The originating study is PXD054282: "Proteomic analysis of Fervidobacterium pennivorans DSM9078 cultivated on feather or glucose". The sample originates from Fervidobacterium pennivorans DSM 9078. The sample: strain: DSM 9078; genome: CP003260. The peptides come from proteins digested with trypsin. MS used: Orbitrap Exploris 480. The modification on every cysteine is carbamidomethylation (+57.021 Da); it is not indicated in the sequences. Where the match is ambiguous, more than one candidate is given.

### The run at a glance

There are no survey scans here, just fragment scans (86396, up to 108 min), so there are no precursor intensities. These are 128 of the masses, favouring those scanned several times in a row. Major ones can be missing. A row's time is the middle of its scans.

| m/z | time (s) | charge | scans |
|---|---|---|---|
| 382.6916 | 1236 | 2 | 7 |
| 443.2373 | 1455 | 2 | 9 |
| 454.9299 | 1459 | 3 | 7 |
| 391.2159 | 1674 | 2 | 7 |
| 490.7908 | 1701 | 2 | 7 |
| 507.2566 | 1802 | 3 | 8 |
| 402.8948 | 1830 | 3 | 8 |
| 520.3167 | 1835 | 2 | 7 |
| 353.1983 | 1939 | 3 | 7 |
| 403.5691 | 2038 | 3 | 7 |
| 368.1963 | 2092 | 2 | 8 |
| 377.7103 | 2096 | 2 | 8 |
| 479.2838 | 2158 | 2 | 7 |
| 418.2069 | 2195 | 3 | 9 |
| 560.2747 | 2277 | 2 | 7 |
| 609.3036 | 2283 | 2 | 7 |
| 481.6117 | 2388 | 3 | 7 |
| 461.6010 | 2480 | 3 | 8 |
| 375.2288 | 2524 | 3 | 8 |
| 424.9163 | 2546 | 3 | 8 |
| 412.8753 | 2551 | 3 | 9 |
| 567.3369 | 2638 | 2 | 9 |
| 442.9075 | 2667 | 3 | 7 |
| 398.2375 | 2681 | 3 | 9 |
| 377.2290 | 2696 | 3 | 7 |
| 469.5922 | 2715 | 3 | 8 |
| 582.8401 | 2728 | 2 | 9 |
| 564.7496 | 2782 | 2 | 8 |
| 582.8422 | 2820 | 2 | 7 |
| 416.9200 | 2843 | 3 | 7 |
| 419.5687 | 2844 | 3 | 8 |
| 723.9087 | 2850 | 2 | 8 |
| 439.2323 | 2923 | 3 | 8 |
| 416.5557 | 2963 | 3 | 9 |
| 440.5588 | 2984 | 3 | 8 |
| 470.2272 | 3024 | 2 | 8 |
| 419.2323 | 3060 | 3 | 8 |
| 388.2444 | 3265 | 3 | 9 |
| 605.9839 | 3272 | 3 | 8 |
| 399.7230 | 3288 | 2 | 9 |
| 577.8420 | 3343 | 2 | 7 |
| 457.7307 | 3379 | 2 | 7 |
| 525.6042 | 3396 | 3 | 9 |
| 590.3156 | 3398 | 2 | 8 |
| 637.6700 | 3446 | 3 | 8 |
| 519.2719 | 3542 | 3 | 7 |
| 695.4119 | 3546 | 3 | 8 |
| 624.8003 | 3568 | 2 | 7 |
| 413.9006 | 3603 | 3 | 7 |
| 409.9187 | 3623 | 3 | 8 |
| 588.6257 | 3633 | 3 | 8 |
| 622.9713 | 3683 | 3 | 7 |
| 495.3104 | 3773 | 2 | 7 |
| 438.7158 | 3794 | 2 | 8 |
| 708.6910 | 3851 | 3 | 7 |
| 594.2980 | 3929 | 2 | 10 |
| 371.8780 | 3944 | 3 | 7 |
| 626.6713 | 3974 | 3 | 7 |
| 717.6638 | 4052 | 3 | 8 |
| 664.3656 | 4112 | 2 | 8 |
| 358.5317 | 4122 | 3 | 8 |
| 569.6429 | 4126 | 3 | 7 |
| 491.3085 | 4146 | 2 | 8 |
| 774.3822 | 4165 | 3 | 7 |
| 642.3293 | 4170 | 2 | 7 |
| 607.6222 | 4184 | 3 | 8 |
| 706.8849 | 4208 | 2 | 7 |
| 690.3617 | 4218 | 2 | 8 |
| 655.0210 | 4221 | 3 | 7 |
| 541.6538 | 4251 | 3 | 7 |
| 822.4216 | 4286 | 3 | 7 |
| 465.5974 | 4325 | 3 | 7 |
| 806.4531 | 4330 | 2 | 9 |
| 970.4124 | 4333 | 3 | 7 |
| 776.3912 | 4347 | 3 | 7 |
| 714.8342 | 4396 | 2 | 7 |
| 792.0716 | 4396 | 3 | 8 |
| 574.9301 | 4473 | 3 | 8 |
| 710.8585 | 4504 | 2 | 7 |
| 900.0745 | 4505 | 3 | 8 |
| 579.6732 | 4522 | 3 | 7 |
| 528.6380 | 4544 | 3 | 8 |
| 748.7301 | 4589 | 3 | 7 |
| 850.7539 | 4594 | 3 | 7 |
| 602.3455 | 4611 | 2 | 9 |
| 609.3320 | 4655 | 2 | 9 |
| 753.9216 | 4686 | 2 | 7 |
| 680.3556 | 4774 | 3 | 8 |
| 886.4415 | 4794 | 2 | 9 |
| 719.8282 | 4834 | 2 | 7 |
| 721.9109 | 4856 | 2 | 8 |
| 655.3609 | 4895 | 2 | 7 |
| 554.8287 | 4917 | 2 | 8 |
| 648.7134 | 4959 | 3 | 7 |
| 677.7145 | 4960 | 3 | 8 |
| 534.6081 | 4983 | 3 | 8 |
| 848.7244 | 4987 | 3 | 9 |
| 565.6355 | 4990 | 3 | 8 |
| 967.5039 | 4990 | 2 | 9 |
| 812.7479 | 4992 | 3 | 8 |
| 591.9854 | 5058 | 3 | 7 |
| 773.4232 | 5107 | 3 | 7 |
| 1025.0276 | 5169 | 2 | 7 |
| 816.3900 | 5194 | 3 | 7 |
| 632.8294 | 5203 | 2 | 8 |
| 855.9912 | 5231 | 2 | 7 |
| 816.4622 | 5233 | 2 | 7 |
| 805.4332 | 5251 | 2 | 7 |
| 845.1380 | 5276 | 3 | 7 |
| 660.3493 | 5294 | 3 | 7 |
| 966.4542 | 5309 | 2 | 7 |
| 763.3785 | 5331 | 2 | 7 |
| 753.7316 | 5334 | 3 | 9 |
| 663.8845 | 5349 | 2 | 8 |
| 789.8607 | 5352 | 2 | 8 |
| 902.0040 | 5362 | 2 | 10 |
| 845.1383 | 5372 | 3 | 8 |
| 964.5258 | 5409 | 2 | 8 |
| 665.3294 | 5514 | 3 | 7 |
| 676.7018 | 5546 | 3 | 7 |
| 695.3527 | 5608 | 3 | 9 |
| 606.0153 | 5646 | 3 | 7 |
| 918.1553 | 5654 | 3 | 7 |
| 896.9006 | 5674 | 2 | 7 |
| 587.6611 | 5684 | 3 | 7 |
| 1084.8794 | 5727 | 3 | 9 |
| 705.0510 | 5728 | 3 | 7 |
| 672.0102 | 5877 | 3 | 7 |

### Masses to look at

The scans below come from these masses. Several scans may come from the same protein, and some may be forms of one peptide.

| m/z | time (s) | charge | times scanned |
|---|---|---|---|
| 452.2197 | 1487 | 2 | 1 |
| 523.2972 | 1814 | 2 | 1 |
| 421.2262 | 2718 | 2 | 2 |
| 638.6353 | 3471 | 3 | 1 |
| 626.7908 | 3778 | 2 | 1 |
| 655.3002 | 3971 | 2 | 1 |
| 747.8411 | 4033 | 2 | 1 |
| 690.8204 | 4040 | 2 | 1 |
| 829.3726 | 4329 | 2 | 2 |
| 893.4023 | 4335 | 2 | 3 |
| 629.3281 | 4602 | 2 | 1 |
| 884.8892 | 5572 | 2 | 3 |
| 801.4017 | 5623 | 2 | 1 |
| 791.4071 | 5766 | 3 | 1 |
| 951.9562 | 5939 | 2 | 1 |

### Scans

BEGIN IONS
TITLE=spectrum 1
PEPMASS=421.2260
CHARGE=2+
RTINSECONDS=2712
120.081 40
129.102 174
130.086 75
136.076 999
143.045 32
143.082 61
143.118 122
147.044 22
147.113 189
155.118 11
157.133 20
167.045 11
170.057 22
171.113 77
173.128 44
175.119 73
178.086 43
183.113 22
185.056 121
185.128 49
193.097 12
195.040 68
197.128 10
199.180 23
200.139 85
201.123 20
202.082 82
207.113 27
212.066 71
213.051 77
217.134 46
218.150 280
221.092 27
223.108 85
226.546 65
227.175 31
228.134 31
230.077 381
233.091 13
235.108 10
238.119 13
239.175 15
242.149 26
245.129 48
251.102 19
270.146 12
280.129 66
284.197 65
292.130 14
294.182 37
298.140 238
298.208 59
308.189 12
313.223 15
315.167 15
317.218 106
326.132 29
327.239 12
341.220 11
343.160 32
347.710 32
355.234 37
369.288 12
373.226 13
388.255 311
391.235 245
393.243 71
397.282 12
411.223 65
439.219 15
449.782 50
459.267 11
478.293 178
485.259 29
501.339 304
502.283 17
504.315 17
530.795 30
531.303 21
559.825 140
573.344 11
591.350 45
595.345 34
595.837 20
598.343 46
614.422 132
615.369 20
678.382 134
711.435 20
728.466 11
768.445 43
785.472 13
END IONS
Call: YSSLPFK - good, 95%
Protein: Carbohydrate ABC transporter substrate-binding protein, CUT1 family (Ferpe_0815, H9UBN8)
Ion assignments:
120.081  imm F
129.102  y1-H2O
130.086  y1-NH3
136.076  imm Y
147.113  y1
223.108  a2
233.091  b2-H2O
251.102  b2
294.182  y2
373.226  y3-H2O
391.235  y3
504.315  y4
573.344  y5-H2O
591.350  y5
678.382  y6

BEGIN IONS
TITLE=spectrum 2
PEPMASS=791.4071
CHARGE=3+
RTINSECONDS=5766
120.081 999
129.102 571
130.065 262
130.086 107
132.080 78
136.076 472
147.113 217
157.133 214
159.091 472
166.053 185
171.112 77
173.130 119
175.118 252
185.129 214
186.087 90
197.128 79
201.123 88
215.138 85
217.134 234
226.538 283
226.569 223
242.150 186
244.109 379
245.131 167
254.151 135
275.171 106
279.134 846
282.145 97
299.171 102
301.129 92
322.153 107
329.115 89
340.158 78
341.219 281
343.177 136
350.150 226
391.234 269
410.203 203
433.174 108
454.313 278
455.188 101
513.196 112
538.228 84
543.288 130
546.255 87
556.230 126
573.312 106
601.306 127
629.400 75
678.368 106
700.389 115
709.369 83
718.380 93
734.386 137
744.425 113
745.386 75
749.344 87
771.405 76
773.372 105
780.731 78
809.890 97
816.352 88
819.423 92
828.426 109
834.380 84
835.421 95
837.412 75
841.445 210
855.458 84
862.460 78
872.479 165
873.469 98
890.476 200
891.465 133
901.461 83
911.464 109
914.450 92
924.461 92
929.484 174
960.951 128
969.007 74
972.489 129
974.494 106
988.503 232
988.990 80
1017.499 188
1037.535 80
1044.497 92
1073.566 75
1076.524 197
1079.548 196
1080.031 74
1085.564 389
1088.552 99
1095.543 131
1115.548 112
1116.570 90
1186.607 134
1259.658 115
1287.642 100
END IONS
Call: IAIRW(+15.99)DGTWATPFYSSLPFK - fair, 70%
Protein: Carbohydrate ABC transporter substrate-binding protein, CUT1 family (Ferpe_0815, H9UBN8), if the peptide is right
Ion assignments:
120.081  imm F
129.102  y1-H2O
130.086  y1-NH3
136.076  imm Y
147.113  y1
157.133  a2
159.091  imm W
185.129  b2
391.234  y3
454.313  b4
543.288  y9(2+)
771.405  b6
828.426  b7
841.445  y7
911.464  b8-H2O
929.484  b8
988.503  y8
1085.564  y9
1115.548  b9
1186.607  b10
1259.658  a11
1287.642  b11

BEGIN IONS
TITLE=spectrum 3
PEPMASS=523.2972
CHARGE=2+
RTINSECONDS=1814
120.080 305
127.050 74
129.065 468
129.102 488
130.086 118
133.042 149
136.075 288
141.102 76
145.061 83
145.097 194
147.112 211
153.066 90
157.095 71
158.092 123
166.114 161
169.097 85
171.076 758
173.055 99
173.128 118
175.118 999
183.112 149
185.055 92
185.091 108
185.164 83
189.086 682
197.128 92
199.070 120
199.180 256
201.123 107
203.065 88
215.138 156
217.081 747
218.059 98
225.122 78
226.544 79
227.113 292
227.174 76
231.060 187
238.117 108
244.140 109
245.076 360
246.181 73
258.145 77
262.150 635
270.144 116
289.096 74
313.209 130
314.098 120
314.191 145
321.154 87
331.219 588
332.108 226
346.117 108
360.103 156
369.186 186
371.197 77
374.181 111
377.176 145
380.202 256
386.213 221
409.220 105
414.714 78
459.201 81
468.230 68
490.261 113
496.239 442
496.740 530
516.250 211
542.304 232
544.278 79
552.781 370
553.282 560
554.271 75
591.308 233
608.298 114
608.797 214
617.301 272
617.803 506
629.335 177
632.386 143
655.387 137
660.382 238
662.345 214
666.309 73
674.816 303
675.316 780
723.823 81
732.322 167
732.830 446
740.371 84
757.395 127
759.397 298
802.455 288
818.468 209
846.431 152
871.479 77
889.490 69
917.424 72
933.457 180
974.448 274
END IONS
Call: SRFIGVPGGR - firm, 99%
Protein: Carbohydrate ABC transporter substrate-binding protein, CUT1 family (Ferpe_0815, H9UBN8)
Ion assignments:
120.080  imm F
158.092  y1-NH3
175.118  y1
227.113  b2-NH3
244.140  b2
369.186  y4-NH3
374.181  b3-NH3
386.213  y4
542.304  y6
632.386  a6
655.387  y7
660.382  b6
802.455  y8
871.479  b9

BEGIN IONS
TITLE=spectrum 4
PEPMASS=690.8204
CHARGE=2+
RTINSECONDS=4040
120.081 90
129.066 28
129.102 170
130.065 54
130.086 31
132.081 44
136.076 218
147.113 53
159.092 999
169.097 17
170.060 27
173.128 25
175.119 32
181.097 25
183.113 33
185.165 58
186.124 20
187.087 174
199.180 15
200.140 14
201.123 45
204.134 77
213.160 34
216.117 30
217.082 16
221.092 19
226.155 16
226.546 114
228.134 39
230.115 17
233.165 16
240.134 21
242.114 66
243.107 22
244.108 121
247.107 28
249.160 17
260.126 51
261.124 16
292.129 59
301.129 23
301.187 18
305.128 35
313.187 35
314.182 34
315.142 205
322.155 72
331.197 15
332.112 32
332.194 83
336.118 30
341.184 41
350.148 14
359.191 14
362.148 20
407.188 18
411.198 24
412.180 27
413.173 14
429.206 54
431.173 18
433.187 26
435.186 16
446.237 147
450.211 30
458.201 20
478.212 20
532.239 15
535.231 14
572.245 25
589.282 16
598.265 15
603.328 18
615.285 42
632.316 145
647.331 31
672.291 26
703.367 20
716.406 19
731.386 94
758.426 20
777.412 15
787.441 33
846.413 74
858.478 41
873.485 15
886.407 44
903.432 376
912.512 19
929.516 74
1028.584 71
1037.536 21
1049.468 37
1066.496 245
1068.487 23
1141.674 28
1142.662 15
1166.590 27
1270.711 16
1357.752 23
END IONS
Call: AGWYGDVWNQGK - firm, 99%
Protein: Carbohydrate ABC transporter substrate-binding protein, CUT1 family (Ferpe_0815, H9UBN8)
Ion assignments:
129.066  b2
129.102  y1-H2O
130.086  y1-NH3
136.076  imm Y
147.113  y1
159.092  imm W
186.124  y2-H2O
204.134  y2
221.092  YG internal
243.107  NQ internal
244.108  GW internal
301.129  WN internal
314.182  y3-H2O
315.142  b3
322.155  WY-CO internal
332.194  y3
336.118  YGD internal
350.148  WY internal
429.206  y4-NH3
435.186  YGDV internal
446.237  y4
450.211  a4
458.201  GDVW internal
478.212  b4
535.231  b5
615.285  y5-NH3
632.316  y5
731.386  y6
846.413  y7
886.407  y8-NH3
903.432  y8
1066.496  y9

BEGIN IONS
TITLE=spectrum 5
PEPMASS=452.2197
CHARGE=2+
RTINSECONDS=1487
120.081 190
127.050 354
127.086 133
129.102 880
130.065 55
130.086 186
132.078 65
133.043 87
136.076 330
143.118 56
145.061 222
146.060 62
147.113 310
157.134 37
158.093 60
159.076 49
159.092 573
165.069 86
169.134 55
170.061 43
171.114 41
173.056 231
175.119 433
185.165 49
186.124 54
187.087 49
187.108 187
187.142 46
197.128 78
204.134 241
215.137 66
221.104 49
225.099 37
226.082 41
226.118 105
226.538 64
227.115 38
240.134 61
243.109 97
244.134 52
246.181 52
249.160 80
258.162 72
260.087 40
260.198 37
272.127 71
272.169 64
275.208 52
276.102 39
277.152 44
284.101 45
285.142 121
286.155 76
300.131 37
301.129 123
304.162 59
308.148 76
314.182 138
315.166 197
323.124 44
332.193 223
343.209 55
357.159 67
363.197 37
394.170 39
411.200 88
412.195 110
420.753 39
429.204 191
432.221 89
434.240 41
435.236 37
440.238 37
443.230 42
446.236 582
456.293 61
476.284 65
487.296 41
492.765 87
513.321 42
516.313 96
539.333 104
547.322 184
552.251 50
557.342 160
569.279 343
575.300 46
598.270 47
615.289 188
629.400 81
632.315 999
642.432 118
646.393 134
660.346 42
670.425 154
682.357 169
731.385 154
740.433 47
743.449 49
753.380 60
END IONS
Relative to scan 4, this peptide measures about 477.20 Da lighter. The peaks in common include scan 4's y1, y2, y3, y4, y5 and y6.
Call: GDVWNQGK - firm, 99%
Protein: Carbohydrate ABC transporter substrate-binding protein, CUT1 family (Ferpe_0815, H9UBN8)
Ion assignments:
129.102  y1-H2O
130.086  y1-NH3
145.061  a2
147.113  y1
159.092  imm W
173.056  b2
186.124  y2-H2O
187.108  y2-NH3
204.134  y2
272.127  b3
300.131  NQG internal
308.148  y5-NH3(2+)
314.182  y3-H2O
315.166  y3-NH3
332.193  y3
446.236  y4
615.289  y5-NH3
632.315  y5
731.385  y6

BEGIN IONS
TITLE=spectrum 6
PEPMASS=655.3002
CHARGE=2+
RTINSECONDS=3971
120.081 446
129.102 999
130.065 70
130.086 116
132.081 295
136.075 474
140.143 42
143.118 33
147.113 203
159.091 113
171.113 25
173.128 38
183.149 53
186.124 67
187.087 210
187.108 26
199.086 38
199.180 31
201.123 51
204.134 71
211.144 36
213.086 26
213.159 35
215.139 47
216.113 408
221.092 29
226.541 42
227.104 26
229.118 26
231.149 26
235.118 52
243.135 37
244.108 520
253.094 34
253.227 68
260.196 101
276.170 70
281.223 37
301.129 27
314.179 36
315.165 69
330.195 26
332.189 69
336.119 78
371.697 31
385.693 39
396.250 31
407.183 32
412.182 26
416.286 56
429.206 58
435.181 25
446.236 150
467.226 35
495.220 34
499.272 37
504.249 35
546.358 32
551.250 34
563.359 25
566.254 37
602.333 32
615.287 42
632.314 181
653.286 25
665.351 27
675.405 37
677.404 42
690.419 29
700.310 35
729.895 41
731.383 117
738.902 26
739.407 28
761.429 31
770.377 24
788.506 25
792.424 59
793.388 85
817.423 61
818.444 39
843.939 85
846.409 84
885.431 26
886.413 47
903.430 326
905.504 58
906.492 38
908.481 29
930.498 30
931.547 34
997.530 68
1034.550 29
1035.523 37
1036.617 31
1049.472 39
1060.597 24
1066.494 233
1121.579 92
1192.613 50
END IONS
Relative to scan 4, the neutral mass is about 71.04 Da lighter. The peaks in common include that scan's y2, y3, y4, y5, y6, y7, y8 and y9. Shifted by that mass: scan 4's b3 to 244.108 (b2 here).
Call: GWYGDVWNQGK - firm, 99%
Protein: Carbohydrate ABC transporter substrate-binding protein, CUT1 family (Ferpe_0815, H9UBN8)
Ion assignments:
129.102  y1-H2O
130.086  y1-NH3
136.075  imm Y
147.113  y1
159.091  imm W
186.124  y2-H2O
187.108  y2-NH3
204.134  y2
216.113  a2
221.092  YG internal
244.108  b2
301.129  WN internal
314.179  y3-H2O
315.165  y3-NH3
332.189  y3
336.119  YGD internal
429.206  y4-NH3
446.236  y4
615.287  y5-NH3
632.314  y5
731.383  y6
846.409  y7
903.430  y8
1049.472  y9-NH3
1066.494  y9

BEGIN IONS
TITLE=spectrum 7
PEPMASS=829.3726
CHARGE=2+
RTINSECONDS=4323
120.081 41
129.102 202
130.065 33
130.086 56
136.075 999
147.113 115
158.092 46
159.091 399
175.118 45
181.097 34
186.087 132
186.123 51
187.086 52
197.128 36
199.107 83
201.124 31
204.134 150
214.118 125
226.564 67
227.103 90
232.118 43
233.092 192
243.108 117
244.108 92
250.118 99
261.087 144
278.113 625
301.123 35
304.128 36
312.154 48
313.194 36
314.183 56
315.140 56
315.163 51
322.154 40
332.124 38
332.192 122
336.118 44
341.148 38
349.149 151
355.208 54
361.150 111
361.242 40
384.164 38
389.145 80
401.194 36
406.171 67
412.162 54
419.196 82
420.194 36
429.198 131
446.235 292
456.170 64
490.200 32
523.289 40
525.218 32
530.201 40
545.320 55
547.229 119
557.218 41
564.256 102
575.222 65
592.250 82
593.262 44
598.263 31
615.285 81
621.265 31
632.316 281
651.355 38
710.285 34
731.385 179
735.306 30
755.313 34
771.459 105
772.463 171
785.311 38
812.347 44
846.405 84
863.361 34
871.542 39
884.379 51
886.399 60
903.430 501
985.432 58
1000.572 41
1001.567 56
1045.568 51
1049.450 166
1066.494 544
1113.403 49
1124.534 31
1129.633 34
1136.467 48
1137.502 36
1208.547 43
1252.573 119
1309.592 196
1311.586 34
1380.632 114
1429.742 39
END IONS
Compared with scan 4, the neutral mass is about 277.10 Da heavier. The peaks in common include scan 4's y2, y3, y4, y5, y6, y7, y8 and y9. Shifted by that mass: that scan's b2 to 406.171 (b4 here), b3 to 592.250 (b5 here), b4 to 755.313 (b6 here).
Call: YNAGWYGDVWNQGK - firm, 99%
Protein: Carbohydrate ABC transporter substrate-binding protein, CUT1 family (Ferpe_0815, H9UBN8)
Ion assignments:
129.102  y1-H2O
130.086  y1-NH3
136.075  imm Y
147.113  y1
158.092  NA-CO internal
159.091  imm W
186.087  NA internal
186.123  y2-H2O
204.134  y2
243.108  NQ internal
244.108  GW internal
250.118  a2
261.087  b2-NH3
278.113  b2
314.183  y3-H2O
315.163  y3-NH3
332.124  b3-NH3
332.192  y3
336.118  YGD internal
349.149  b3
389.145  b4-NH3
406.171  b4
446.235  y4
564.256  a5
575.222  b5-NH3
592.250  b5
615.285  y5-NH3
632.316  y5
731.385  y6
755.313  b6
846.405  y7
886.399  y8-NH3
903.430  y8
1066.494  y9
1252.573  y10
1309.592  y11
1380.632  y12

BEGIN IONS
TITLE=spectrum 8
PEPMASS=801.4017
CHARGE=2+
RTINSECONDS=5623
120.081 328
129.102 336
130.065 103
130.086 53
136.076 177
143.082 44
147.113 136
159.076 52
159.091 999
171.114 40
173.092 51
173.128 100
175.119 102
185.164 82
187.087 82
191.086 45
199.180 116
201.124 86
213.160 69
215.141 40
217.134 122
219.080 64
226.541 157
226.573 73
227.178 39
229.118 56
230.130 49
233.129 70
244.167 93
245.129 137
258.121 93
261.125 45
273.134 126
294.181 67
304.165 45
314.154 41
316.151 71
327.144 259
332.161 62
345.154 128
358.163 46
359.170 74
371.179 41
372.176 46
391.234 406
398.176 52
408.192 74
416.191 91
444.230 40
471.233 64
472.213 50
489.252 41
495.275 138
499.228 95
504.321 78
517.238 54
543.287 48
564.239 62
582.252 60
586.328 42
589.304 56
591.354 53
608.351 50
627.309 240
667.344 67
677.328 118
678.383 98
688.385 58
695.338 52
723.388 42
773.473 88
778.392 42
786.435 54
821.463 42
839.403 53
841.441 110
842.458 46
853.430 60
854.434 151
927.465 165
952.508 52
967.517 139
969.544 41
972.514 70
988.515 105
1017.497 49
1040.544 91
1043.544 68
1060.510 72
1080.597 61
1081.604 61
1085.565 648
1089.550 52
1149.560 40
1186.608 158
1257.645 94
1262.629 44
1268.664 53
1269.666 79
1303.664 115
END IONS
Compared with scan 1, this peptide measures about 760.35 Da heavier. Recurring here: that scan's y1, y2, y3, y4, y5 and y6.
Call: GTWATPFYSSLPFK - firm, 99%
Protein: Carbohydrate ABC transporter substrate-binding protein, CUT1 family (Ferpe_0815, H9UBN8)
Ion assignments:
120.081  imm F
129.102  y1-H2O
130.086  y1-NH3
136.076  imm Y
147.113  y1
159.076  b2
159.091  imm W
173.092  AT internal
173.128  SL-CO internal
201.124  SL internal
217.134  PF-CO internal
245.129  PF internal
294.181  y2
327.144  b3-H2O
345.154  b3
359.170  TWA internal
391.234  y3
398.176  b4-H2O
408.192  PFY internal
416.191  b4
499.228  b5-H2O
504.321  y4
517.238  b5
543.287  y9(2+)
582.252  PFYSS internal
591.354  y5
678.383  y6
695.338  PFYSSL internal
841.441  y7
988.515  y8
1085.565  y9
1186.608  y10
1257.645  y11

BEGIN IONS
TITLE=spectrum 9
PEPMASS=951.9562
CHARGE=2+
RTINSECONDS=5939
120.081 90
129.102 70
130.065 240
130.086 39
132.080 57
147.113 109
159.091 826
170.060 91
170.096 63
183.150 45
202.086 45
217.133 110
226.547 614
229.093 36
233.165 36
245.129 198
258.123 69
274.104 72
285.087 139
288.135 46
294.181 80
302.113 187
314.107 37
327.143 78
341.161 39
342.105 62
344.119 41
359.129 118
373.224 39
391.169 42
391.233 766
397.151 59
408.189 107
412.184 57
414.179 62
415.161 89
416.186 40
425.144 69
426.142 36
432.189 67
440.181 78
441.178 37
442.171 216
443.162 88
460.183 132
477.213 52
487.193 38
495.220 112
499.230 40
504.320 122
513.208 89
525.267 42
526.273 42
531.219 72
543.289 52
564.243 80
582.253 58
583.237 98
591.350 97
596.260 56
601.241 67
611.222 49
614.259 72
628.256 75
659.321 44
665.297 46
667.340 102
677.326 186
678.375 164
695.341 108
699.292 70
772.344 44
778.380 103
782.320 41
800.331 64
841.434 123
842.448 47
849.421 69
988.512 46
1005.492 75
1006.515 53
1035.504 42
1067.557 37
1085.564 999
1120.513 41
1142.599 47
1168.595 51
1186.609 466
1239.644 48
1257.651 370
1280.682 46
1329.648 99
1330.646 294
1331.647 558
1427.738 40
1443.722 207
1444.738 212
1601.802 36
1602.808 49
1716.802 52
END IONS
Compared with scan 8, the neutral mass is about 301.11 Da heavier. The peaks in common include that scan's y5, y6, y7, y8, y9, y9(2+), y10 and y11. Shifted by that mass: that scan's b2 to 460.183 (b4 here).
Call: WDGTWATPFYSSLPFK - firm, 99%
Protein: Carbohydrate ABC transporter substrate-binding protein, CUT1 family (Ferpe_0815, H9UBN8)
Ion assignments:
120.081  imm F
129.102  y1-H2O
130.086  y1-NH3
147.113  y1
159.091  imm W
217.133  PF-CO internal
245.129  PF internal
258.123  WA internal
274.104  DGT internal
288.135  TW internal
294.181  y2
302.113  b2
359.129  b3
373.224  y3-H2O
391.233  y3
408.189  PFY internal
432.189  a4
442.171  b4-H2O
460.183  b4
495.220  PFYS internal
504.320  y4
543.289  y9(2+)
582.253  PFYSS internal
591.350  y5
628.256  b5-H2O
678.375  y6
695.341  PFYSSL internal
699.292  b6-H2O
800.331  b7-H2O
841.434  y7
988.512  y8
1067.557  y9-H2O
1085.564  y9
1168.595  y10-H2O
1186.609  y10
1239.644  y11-H2O
1257.651  y11
1443.722  y12
1601.802  y14
1602.808  y14+i
1716.802  y15

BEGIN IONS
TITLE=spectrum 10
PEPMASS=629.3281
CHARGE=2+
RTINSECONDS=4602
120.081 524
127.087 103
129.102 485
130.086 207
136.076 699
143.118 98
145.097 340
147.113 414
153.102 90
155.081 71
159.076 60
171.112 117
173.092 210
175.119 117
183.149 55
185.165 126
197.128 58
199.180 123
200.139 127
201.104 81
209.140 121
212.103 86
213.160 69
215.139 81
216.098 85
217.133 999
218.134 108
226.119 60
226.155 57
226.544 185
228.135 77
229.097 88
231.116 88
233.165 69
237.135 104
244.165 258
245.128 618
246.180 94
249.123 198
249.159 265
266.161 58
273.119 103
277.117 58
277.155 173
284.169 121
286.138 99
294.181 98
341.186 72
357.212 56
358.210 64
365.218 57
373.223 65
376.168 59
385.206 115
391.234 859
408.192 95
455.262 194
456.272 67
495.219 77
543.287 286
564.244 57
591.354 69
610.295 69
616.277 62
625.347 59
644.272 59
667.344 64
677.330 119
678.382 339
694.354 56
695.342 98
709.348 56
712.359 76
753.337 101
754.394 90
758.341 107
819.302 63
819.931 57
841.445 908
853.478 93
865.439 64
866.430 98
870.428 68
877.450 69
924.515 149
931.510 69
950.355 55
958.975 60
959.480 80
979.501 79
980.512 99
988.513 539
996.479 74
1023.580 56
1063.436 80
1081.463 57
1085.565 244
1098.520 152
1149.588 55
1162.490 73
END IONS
Relative to scan 8, this peptide measures about 344.15 Da lighter. Shared peaks include that scan's y2, y3, y5, y6, y7, y8, y9 and y9(2+). Shifted by that mass: scan 8's b5 to 173.092 (b2 here).
Call: ATPFYSSLPFK - firm, 99%
Protein: Carbohydrate ABC transporter substrate-binding protein, CUT1 family (Ferpe_0815, H9UBN8)
Ion assignments:
120.081  imm F
129.102  y1-H2O
130.086  y1-NH3
136.076  imm Y
145.097  a2
147.113  y1
155.081  b2-H2O
173.092  b2
277.155  y2-NH3
294.181  y2
358.210  LPF internal
373.223  y3-H2O
385.206  SSLP internal
391.234  y3
408.192  PFY internal
543.287  y9(2+)
591.354  y5
678.382  y6
695.342  PFYSSL internal
841.445  y7
988.513  y8
1085.565  y9

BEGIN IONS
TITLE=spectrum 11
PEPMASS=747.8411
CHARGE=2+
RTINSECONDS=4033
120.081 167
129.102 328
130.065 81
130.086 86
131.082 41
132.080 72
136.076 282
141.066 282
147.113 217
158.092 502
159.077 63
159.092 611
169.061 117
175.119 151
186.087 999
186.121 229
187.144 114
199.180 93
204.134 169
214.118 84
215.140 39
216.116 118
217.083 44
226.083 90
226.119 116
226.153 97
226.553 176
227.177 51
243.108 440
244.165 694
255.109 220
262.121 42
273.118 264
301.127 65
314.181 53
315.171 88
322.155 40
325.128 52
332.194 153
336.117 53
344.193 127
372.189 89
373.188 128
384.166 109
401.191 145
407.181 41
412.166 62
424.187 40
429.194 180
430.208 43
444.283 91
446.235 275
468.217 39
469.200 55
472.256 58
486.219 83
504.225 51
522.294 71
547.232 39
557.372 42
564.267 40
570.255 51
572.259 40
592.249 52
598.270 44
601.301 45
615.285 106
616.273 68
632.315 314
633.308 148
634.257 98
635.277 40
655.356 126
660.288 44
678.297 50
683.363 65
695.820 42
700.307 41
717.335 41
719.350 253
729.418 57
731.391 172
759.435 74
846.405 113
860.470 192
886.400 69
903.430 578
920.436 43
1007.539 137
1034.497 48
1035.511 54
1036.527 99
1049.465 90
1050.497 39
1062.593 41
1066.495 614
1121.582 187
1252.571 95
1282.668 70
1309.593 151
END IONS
Relative to scan 4, the neutral mass is about 114.04 Da heavier. Recurring here: scan 4's y1, y2, y3, y4, y5, y7, y8 and y9. Moved by the same mass: scan 4's b2 to 243.108 (b3 here), b4 to 592.249 (b5 here).
Call: NAGWYGDVWNQGK - firm, 99%
Protein: Carbohydrate ABC transporter substrate-binding protein, CUT1 family (Ferpe_0815, H9UBN8)
Ion assignments:
129.102  y1-H2O
130.086  y1-NH3
136.076  imm Y
147.113  y1
158.092  a2
159.092  imm W
169.061  b2-NH3
186.087  b2
204.134  y2
226.083  b3-NH3
243.108  b3
301.127  WN internal
314.181  y3-H2O
332.194  y3
336.117  YGD internal
412.166  b4-NH3
446.235  y4
592.249  b5
615.285  y5-NH3
632.315  y5
846.405  y7
886.400  y8-NH3
903.430  y8
1066.495  y9
1252.571  y10
1309.593  y11

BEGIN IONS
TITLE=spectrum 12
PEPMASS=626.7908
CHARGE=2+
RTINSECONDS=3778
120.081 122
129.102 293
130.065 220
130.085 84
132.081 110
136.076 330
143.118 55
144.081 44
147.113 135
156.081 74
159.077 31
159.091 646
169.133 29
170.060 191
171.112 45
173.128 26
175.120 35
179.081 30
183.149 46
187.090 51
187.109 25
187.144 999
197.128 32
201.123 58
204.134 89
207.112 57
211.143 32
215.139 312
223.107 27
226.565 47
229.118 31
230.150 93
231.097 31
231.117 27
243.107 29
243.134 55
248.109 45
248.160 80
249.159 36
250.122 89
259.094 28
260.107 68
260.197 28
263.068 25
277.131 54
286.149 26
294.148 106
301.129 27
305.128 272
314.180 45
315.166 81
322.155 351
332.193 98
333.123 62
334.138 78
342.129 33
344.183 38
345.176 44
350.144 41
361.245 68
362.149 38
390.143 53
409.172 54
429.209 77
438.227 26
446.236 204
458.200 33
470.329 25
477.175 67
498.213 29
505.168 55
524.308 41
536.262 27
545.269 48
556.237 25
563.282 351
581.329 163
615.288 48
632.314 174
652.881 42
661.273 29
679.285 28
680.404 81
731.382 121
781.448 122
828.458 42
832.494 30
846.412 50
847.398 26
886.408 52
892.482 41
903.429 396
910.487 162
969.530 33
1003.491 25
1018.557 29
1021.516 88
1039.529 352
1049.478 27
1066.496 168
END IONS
Relative to scan 6, the neutral mass is about 57.02 Da lighter. Recurring here: scan 6's y2, y3, y4, y5, y6, y7, y8 and y9.
Call: WYGDVWNQGK - firm, 99%
Protein: Carbohydrate ABC transporter substrate-binding protein, CUT1 family (Ferpe_0815, H9UBN8)
Ion assignments:
129.102  y1-H2O
130.085  y1-NH3
136.076  imm Y
147.113  y1
159.091  imm W
187.109  y2-NH3
204.134  y2
314.180  y3-H2O
315.166  y3-NH3
322.155  a2
332.193  y3
429.209  y4-NH3
446.236  y4
458.200  GDVW internal
615.288  y5-NH3
632.314  y5
731.382  y6
846.412  y7
886.408  y8-NH3
903.429  y8
1049.478  y9-NH3
1066.496  y9

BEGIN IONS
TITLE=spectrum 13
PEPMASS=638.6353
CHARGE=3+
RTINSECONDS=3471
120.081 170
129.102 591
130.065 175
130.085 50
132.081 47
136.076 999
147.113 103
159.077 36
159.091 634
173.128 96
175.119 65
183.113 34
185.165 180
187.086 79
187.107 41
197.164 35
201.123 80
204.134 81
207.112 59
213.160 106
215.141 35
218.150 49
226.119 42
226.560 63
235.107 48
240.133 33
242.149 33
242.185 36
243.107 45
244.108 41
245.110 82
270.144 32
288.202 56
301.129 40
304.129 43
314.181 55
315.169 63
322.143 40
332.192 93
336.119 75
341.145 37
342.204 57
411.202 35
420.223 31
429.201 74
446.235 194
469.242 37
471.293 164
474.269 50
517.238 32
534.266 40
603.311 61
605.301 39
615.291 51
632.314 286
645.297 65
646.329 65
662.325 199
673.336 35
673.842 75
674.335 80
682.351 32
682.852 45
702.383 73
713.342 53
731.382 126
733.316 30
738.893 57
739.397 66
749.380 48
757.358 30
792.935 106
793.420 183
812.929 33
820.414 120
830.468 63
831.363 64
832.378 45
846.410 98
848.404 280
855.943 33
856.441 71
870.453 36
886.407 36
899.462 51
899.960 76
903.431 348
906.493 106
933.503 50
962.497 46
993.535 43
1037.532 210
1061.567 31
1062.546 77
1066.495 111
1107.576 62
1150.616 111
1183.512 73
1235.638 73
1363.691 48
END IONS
Compared with scan 7, this peptide measures about 256.15 Da heavier. Shared peaks include that scan's y2, y3, y4, y5, y6, y7, y8 and y9. Shifted by that mass: scan 7's b2 to 534.266 (b4 here), b3 to 605.301 (b5 here), b4 to 662.325 (b6 here), b5 to 848.404 (b7 here).
Call: KQYNAGWYGDVWNQGK - firm, 99%
Protein: Carbohydrate ABC transporter substrate-binding protein, CUT1 family (Ferpe_0815, H9UBN8)
Ion assignments:
120.081  b2-H2O(2+)
129.102  y1-H2O
130.085  y1-NH3
136.076  imm Y
147.113  y1
159.091  imm W
187.107  y2-NH3
204.134  y2
240.133  b2-NH3
243.107  NQ internal
244.108  GW internal
301.129  WN internal
314.181  y3-H2O
315.169  y3-NH3
332.192  y3
336.119  YGD internal
420.223  b3
446.235  y4
517.238  b4-NH3
534.266  b4
605.301  b5
615.291  y5-NH3
632.314  y5
645.297  b6-NH3
662.325  b6
731.382  y6
820.414  a7
846.410  y7
848.404  b7
886.407  y8-NH3
903.431  y8
1066.495  y9
1183.512  b10
Likely interfering peptide: ISSFIQQNYKVEGELR/3 at m/z 637.67, with y1 175.119, b2 201.123, y2 288.202, y4 474.269, y5 603.311, y7 830.468, y8 993.535, y9 1107.576, y10 1235.638, y11 1363.691

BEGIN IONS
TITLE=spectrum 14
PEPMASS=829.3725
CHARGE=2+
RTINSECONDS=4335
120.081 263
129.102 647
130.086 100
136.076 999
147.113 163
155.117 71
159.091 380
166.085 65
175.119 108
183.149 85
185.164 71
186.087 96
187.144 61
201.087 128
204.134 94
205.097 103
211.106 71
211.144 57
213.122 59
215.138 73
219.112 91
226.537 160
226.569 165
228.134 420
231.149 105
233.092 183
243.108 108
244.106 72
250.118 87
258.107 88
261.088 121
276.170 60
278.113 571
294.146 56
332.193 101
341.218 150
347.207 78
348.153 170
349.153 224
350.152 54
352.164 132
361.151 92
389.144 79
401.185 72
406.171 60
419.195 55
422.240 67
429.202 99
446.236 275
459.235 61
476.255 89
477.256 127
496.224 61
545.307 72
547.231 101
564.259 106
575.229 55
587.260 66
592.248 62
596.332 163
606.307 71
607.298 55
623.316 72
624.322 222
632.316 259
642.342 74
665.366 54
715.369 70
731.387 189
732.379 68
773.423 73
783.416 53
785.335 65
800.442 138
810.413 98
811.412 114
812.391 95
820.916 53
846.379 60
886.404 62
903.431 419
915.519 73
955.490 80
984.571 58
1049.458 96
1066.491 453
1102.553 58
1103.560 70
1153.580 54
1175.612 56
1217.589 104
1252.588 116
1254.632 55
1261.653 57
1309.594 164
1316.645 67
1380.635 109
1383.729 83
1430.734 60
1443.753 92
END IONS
Same precursor as scan 7 and at about the same time. The peaks in common include that scan's y4, y5, y6, y8, y9, y10, y11 and y12.
Call: YNAGWYGDVWNQGK - firm, 99%
Protein: Carbohydrate ABC transporter substrate-binding protein, CUT1 family (Ferpe_0815, H9UBN8)
Ion assignments:
129.102  y1-H2O
130.086  y1-NH3
136.076  imm Y
147.113  y1
159.091  imm W
186.087  NA internal
204.134  y2
243.108  NQ internal
244.106  GW internal
250.118  a2
261.088  b2-NH3
278.113  b2
332.193  y3
349.153  b3
350.152  WY internal
389.144  b4-NH3
401.185  DVW internal
406.171  b4
446.236  y4
564.259  a5
575.229  b5-NH3
592.248  b5
632.316  y5
731.387  y6
886.404  y8-NH3
903.431  y8
1049.458  y9-NH3
1066.491  y9
1252.588  y10
1309.594  y11
1380.635  y12

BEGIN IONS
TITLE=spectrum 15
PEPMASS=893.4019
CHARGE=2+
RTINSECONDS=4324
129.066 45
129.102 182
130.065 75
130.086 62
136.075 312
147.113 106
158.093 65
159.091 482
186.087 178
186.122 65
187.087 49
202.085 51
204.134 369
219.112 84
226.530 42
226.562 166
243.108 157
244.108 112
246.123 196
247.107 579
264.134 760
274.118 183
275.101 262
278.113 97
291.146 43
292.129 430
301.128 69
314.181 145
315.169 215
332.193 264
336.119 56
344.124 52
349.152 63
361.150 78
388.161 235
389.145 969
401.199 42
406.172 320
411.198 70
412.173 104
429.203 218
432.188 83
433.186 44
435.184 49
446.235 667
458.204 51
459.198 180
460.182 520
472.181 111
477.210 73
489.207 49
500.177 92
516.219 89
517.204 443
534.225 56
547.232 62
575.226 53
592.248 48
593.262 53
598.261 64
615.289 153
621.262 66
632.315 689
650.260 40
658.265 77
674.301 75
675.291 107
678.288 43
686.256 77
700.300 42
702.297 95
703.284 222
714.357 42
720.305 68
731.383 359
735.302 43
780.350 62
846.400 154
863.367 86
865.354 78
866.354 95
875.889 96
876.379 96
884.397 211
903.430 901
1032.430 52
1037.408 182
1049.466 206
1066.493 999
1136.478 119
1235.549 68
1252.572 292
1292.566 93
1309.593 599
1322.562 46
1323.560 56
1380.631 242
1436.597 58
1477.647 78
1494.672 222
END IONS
Compared with scan 7, this peptide measures about 128.06 Da heavier. The peaks in common include scan 7's y4, y5, y6, y8, y9, y10, y11 and y12. Moved by the same mass: scan 7's b2 to 406.172 (b3 here), b3 to 477.210 (b4 here), b4 to 534.225 (b5 here), b5 to 720.305 (b6 here).
Call: QYNAGWYGDVWNQGK - firm, 99%
Protein: Carbohydrate ABC transporter substrate-binding protein, CUT1 family (Ferpe_0815, H9UBN8)
Ion assignments:
129.066  AG internal
129.102  y1-H2O
130.086  y1-NH3
136.075  imm Y
147.113  y1
158.093  NA-CO internal
159.091  imm W
186.087  NA internal
186.122  y2-H2O
204.134  y2
243.108  NQ internal
244.108  GW internal
264.134  a2
274.118  b2-H2O
275.101  b2-NH3
278.113  YN internal
292.129  b2
301.128  WN internal
314.181  y3-H2O
315.169  y3-NH3
332.193  y3
336.119  YGD internal
349.152  YNA internal
388.161  b3-H2O
389.145  b3-NH3
406.172  b3
435.184  YGDV internal
446.235  y4
458.204  GDVW internal
459.198  b4-H2O
460.182  b4-NH3
477.210  b4
516.219  b5-H2O
517.204  b5-NH3
534.225  b5
615.289  y5-NH3
632.315  y5
702.297  b6-H2O
703.284  b6-NH3
714.357  y6-NH3
720.305  b6
731.383  y6
865.354  b7-H2O
866.354  b7-NH3
884.397  p-H2O(2+)
903.430  y8
1037.408  b9-H2O
1049.466  y9-NH3
1066.493  y9
1136.478  b10-H2O
1235.549  y10-NH3
1252.572  y10
1292.566  y11-NH3
1309.593  y11
1322.562  b11-H2O
1323.560  b11-H2O+i
1380.631  y12
1436.597  b12-H2O
1477.647  y13-NH3
1494.672  y13

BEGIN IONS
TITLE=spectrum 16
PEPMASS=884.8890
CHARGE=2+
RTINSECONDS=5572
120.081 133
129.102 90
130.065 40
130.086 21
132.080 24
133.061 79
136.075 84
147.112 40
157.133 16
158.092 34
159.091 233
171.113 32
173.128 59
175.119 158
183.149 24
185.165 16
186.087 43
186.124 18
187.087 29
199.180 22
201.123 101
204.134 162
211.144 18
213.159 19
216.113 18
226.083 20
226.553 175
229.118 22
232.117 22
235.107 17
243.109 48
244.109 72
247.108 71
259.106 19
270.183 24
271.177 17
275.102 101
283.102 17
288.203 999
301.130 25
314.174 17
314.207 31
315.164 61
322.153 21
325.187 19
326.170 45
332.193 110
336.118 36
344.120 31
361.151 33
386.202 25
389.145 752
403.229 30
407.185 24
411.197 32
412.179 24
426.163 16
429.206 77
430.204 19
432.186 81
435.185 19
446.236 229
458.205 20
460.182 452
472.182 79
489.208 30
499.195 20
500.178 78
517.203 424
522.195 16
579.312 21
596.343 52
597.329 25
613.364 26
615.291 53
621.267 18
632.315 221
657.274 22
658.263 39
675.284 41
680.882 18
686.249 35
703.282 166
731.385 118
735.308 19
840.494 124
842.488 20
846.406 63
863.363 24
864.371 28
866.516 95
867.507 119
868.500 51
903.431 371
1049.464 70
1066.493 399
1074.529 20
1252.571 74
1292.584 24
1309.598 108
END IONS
Compared with scan 15, the neutral mass is about 17.03 Da lighter. Recurring here: that scan's y3, y4, y5, y6, y8, y9, y10 and y11. Shifted by that mass: that scan's b2 to 275.102, b3 to 389.145, b4 to 460.182, b5 to 517.203, b6 to 703.282.
Call: (-17.03)-QYNAGWYGDVWNQGK - firm, 99%
Protein: Carbohydrate ABC transporter substrate-binding protein, CUT1 family (Ferpe_0815, H9UBN8)
Ion assignments:
129.102  y1-H2O
130.086  y1-NH3
136.075  imm Y
147.112  y1
158.092  NA-CO internal
159.091  imm W
186.087  NA internal
186.124  y2-H2O
204.134  y2
216.113  GW-CO internal
243.109  NQ internal
244.109  GW internal
247.108  a2
275.102  b2
301.130  WN internal
315.164  y3-NH3
332.193  y3
336.118  YGD internal
361.151  a3
389.145  b3
429.206  y4-NH3
432.186  a4
435.185  YGDV internal
446.236  y4
458.205  GDVW internal
460.182  b4
489.208  a5
499.195  b5-H2O
500.178  b5-NH3
517.203  b5
522.195  WYGD internal
615.291  y5-NH3
632.315  y5
675.284  a6
686.249  b6-NH3
703.282  b6
731.385  y6
846.406  y7
903.431  y8
1049.464  y9-NH3
1066.493  y9
1252.571  y10
1309.598  y11

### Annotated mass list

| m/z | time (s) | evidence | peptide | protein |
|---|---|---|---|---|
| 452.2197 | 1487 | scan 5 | GDVWNQGK | Carbohydrate ABC transporter substrate-binding protein, CUT1 family (H9UBN8) |
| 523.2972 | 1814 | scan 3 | SRFIGVPGGR | Carbohydrate ABC transporter substrate-binding protein, CUT1 family (H9UBN8) |
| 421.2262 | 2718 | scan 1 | YSSLPFK | Carbohydrate ABC transporter substrate-binding protein, CUT1 family (H9UBN8) |
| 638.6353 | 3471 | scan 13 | KQYNAGWYGDVWNQGK | Carbohydrate ABC transporter substrate-binding protein, CUT1 family (H9UBN8) |
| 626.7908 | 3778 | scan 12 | WYGDVWNQGK | Carbohydrate ABC transporter substrate-binding protein, CUT1 family (H9UBN8) |
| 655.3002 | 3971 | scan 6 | GWYGDVWNQGK | Carbohydrate ABC transporter substrate-binding protein, CUT1 family (H9UBN8) |
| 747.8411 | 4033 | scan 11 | NAGWYGDVWNQGK | Carbohydrate ABC transporter substrate-binding protein, CUT1 family (H9UBN8) |
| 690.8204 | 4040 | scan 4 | AGWYGDVWNQGK | Carbohydrate ABC transporter substrate-binding protein, CUT1 family (H9UBN8) |
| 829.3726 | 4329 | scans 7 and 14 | YNAGWYGDVWNQGK | Carbohydrate ABC transporter substrate-binding protein, CUT1 family (H9UBN8) |
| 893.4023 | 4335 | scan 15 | QYNAGWYGDVWNQGK | Carbohydrate ABC transporter substrate-binding protein, CUT1 family (H9UBN8) |
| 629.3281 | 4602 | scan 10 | ATPFYSSLPFK | Carbohydrate ABC transporter substrate-binding protein, CUT1 family (H9UBN8) |
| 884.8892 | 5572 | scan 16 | (-17.03)-QYNAGWYGDVWNQGK | Carbohydrate ABC transporter substrate-binding protein, CUT1 family (H9UBN8) |
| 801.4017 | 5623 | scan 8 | GTWATPFYSSLPFK | Carbohydrate ABC transporter substrate-binding protein, CUT1 family (H9UBN8) |
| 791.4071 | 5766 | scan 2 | IAIRW(+15.99)DGTWATPFYSSLPFK (uncertain) | Carbohydrate ABC transporter substrate-binding protein, CUT1 family (H9UBN8), if the peptide is right |
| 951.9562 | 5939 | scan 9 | WDGTWATPFYSSLPFK | Carbohydrate ABC transporter substrate-binding protein, CUT1 family (H9UBN8) |

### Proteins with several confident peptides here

- Scans 1, 3, 4, 5, 6, 7, 8, 9, 10, 11, 12, 13, 14, 15 and 16: 13 peptides of Carbohydrate ABC transporter substrate-binding protein, CUT1 family (Ferpe_0815, H9UBN8). These scans cover residues 235-250 and 255-280 of its 434 residues. Scan 2 may belong here too.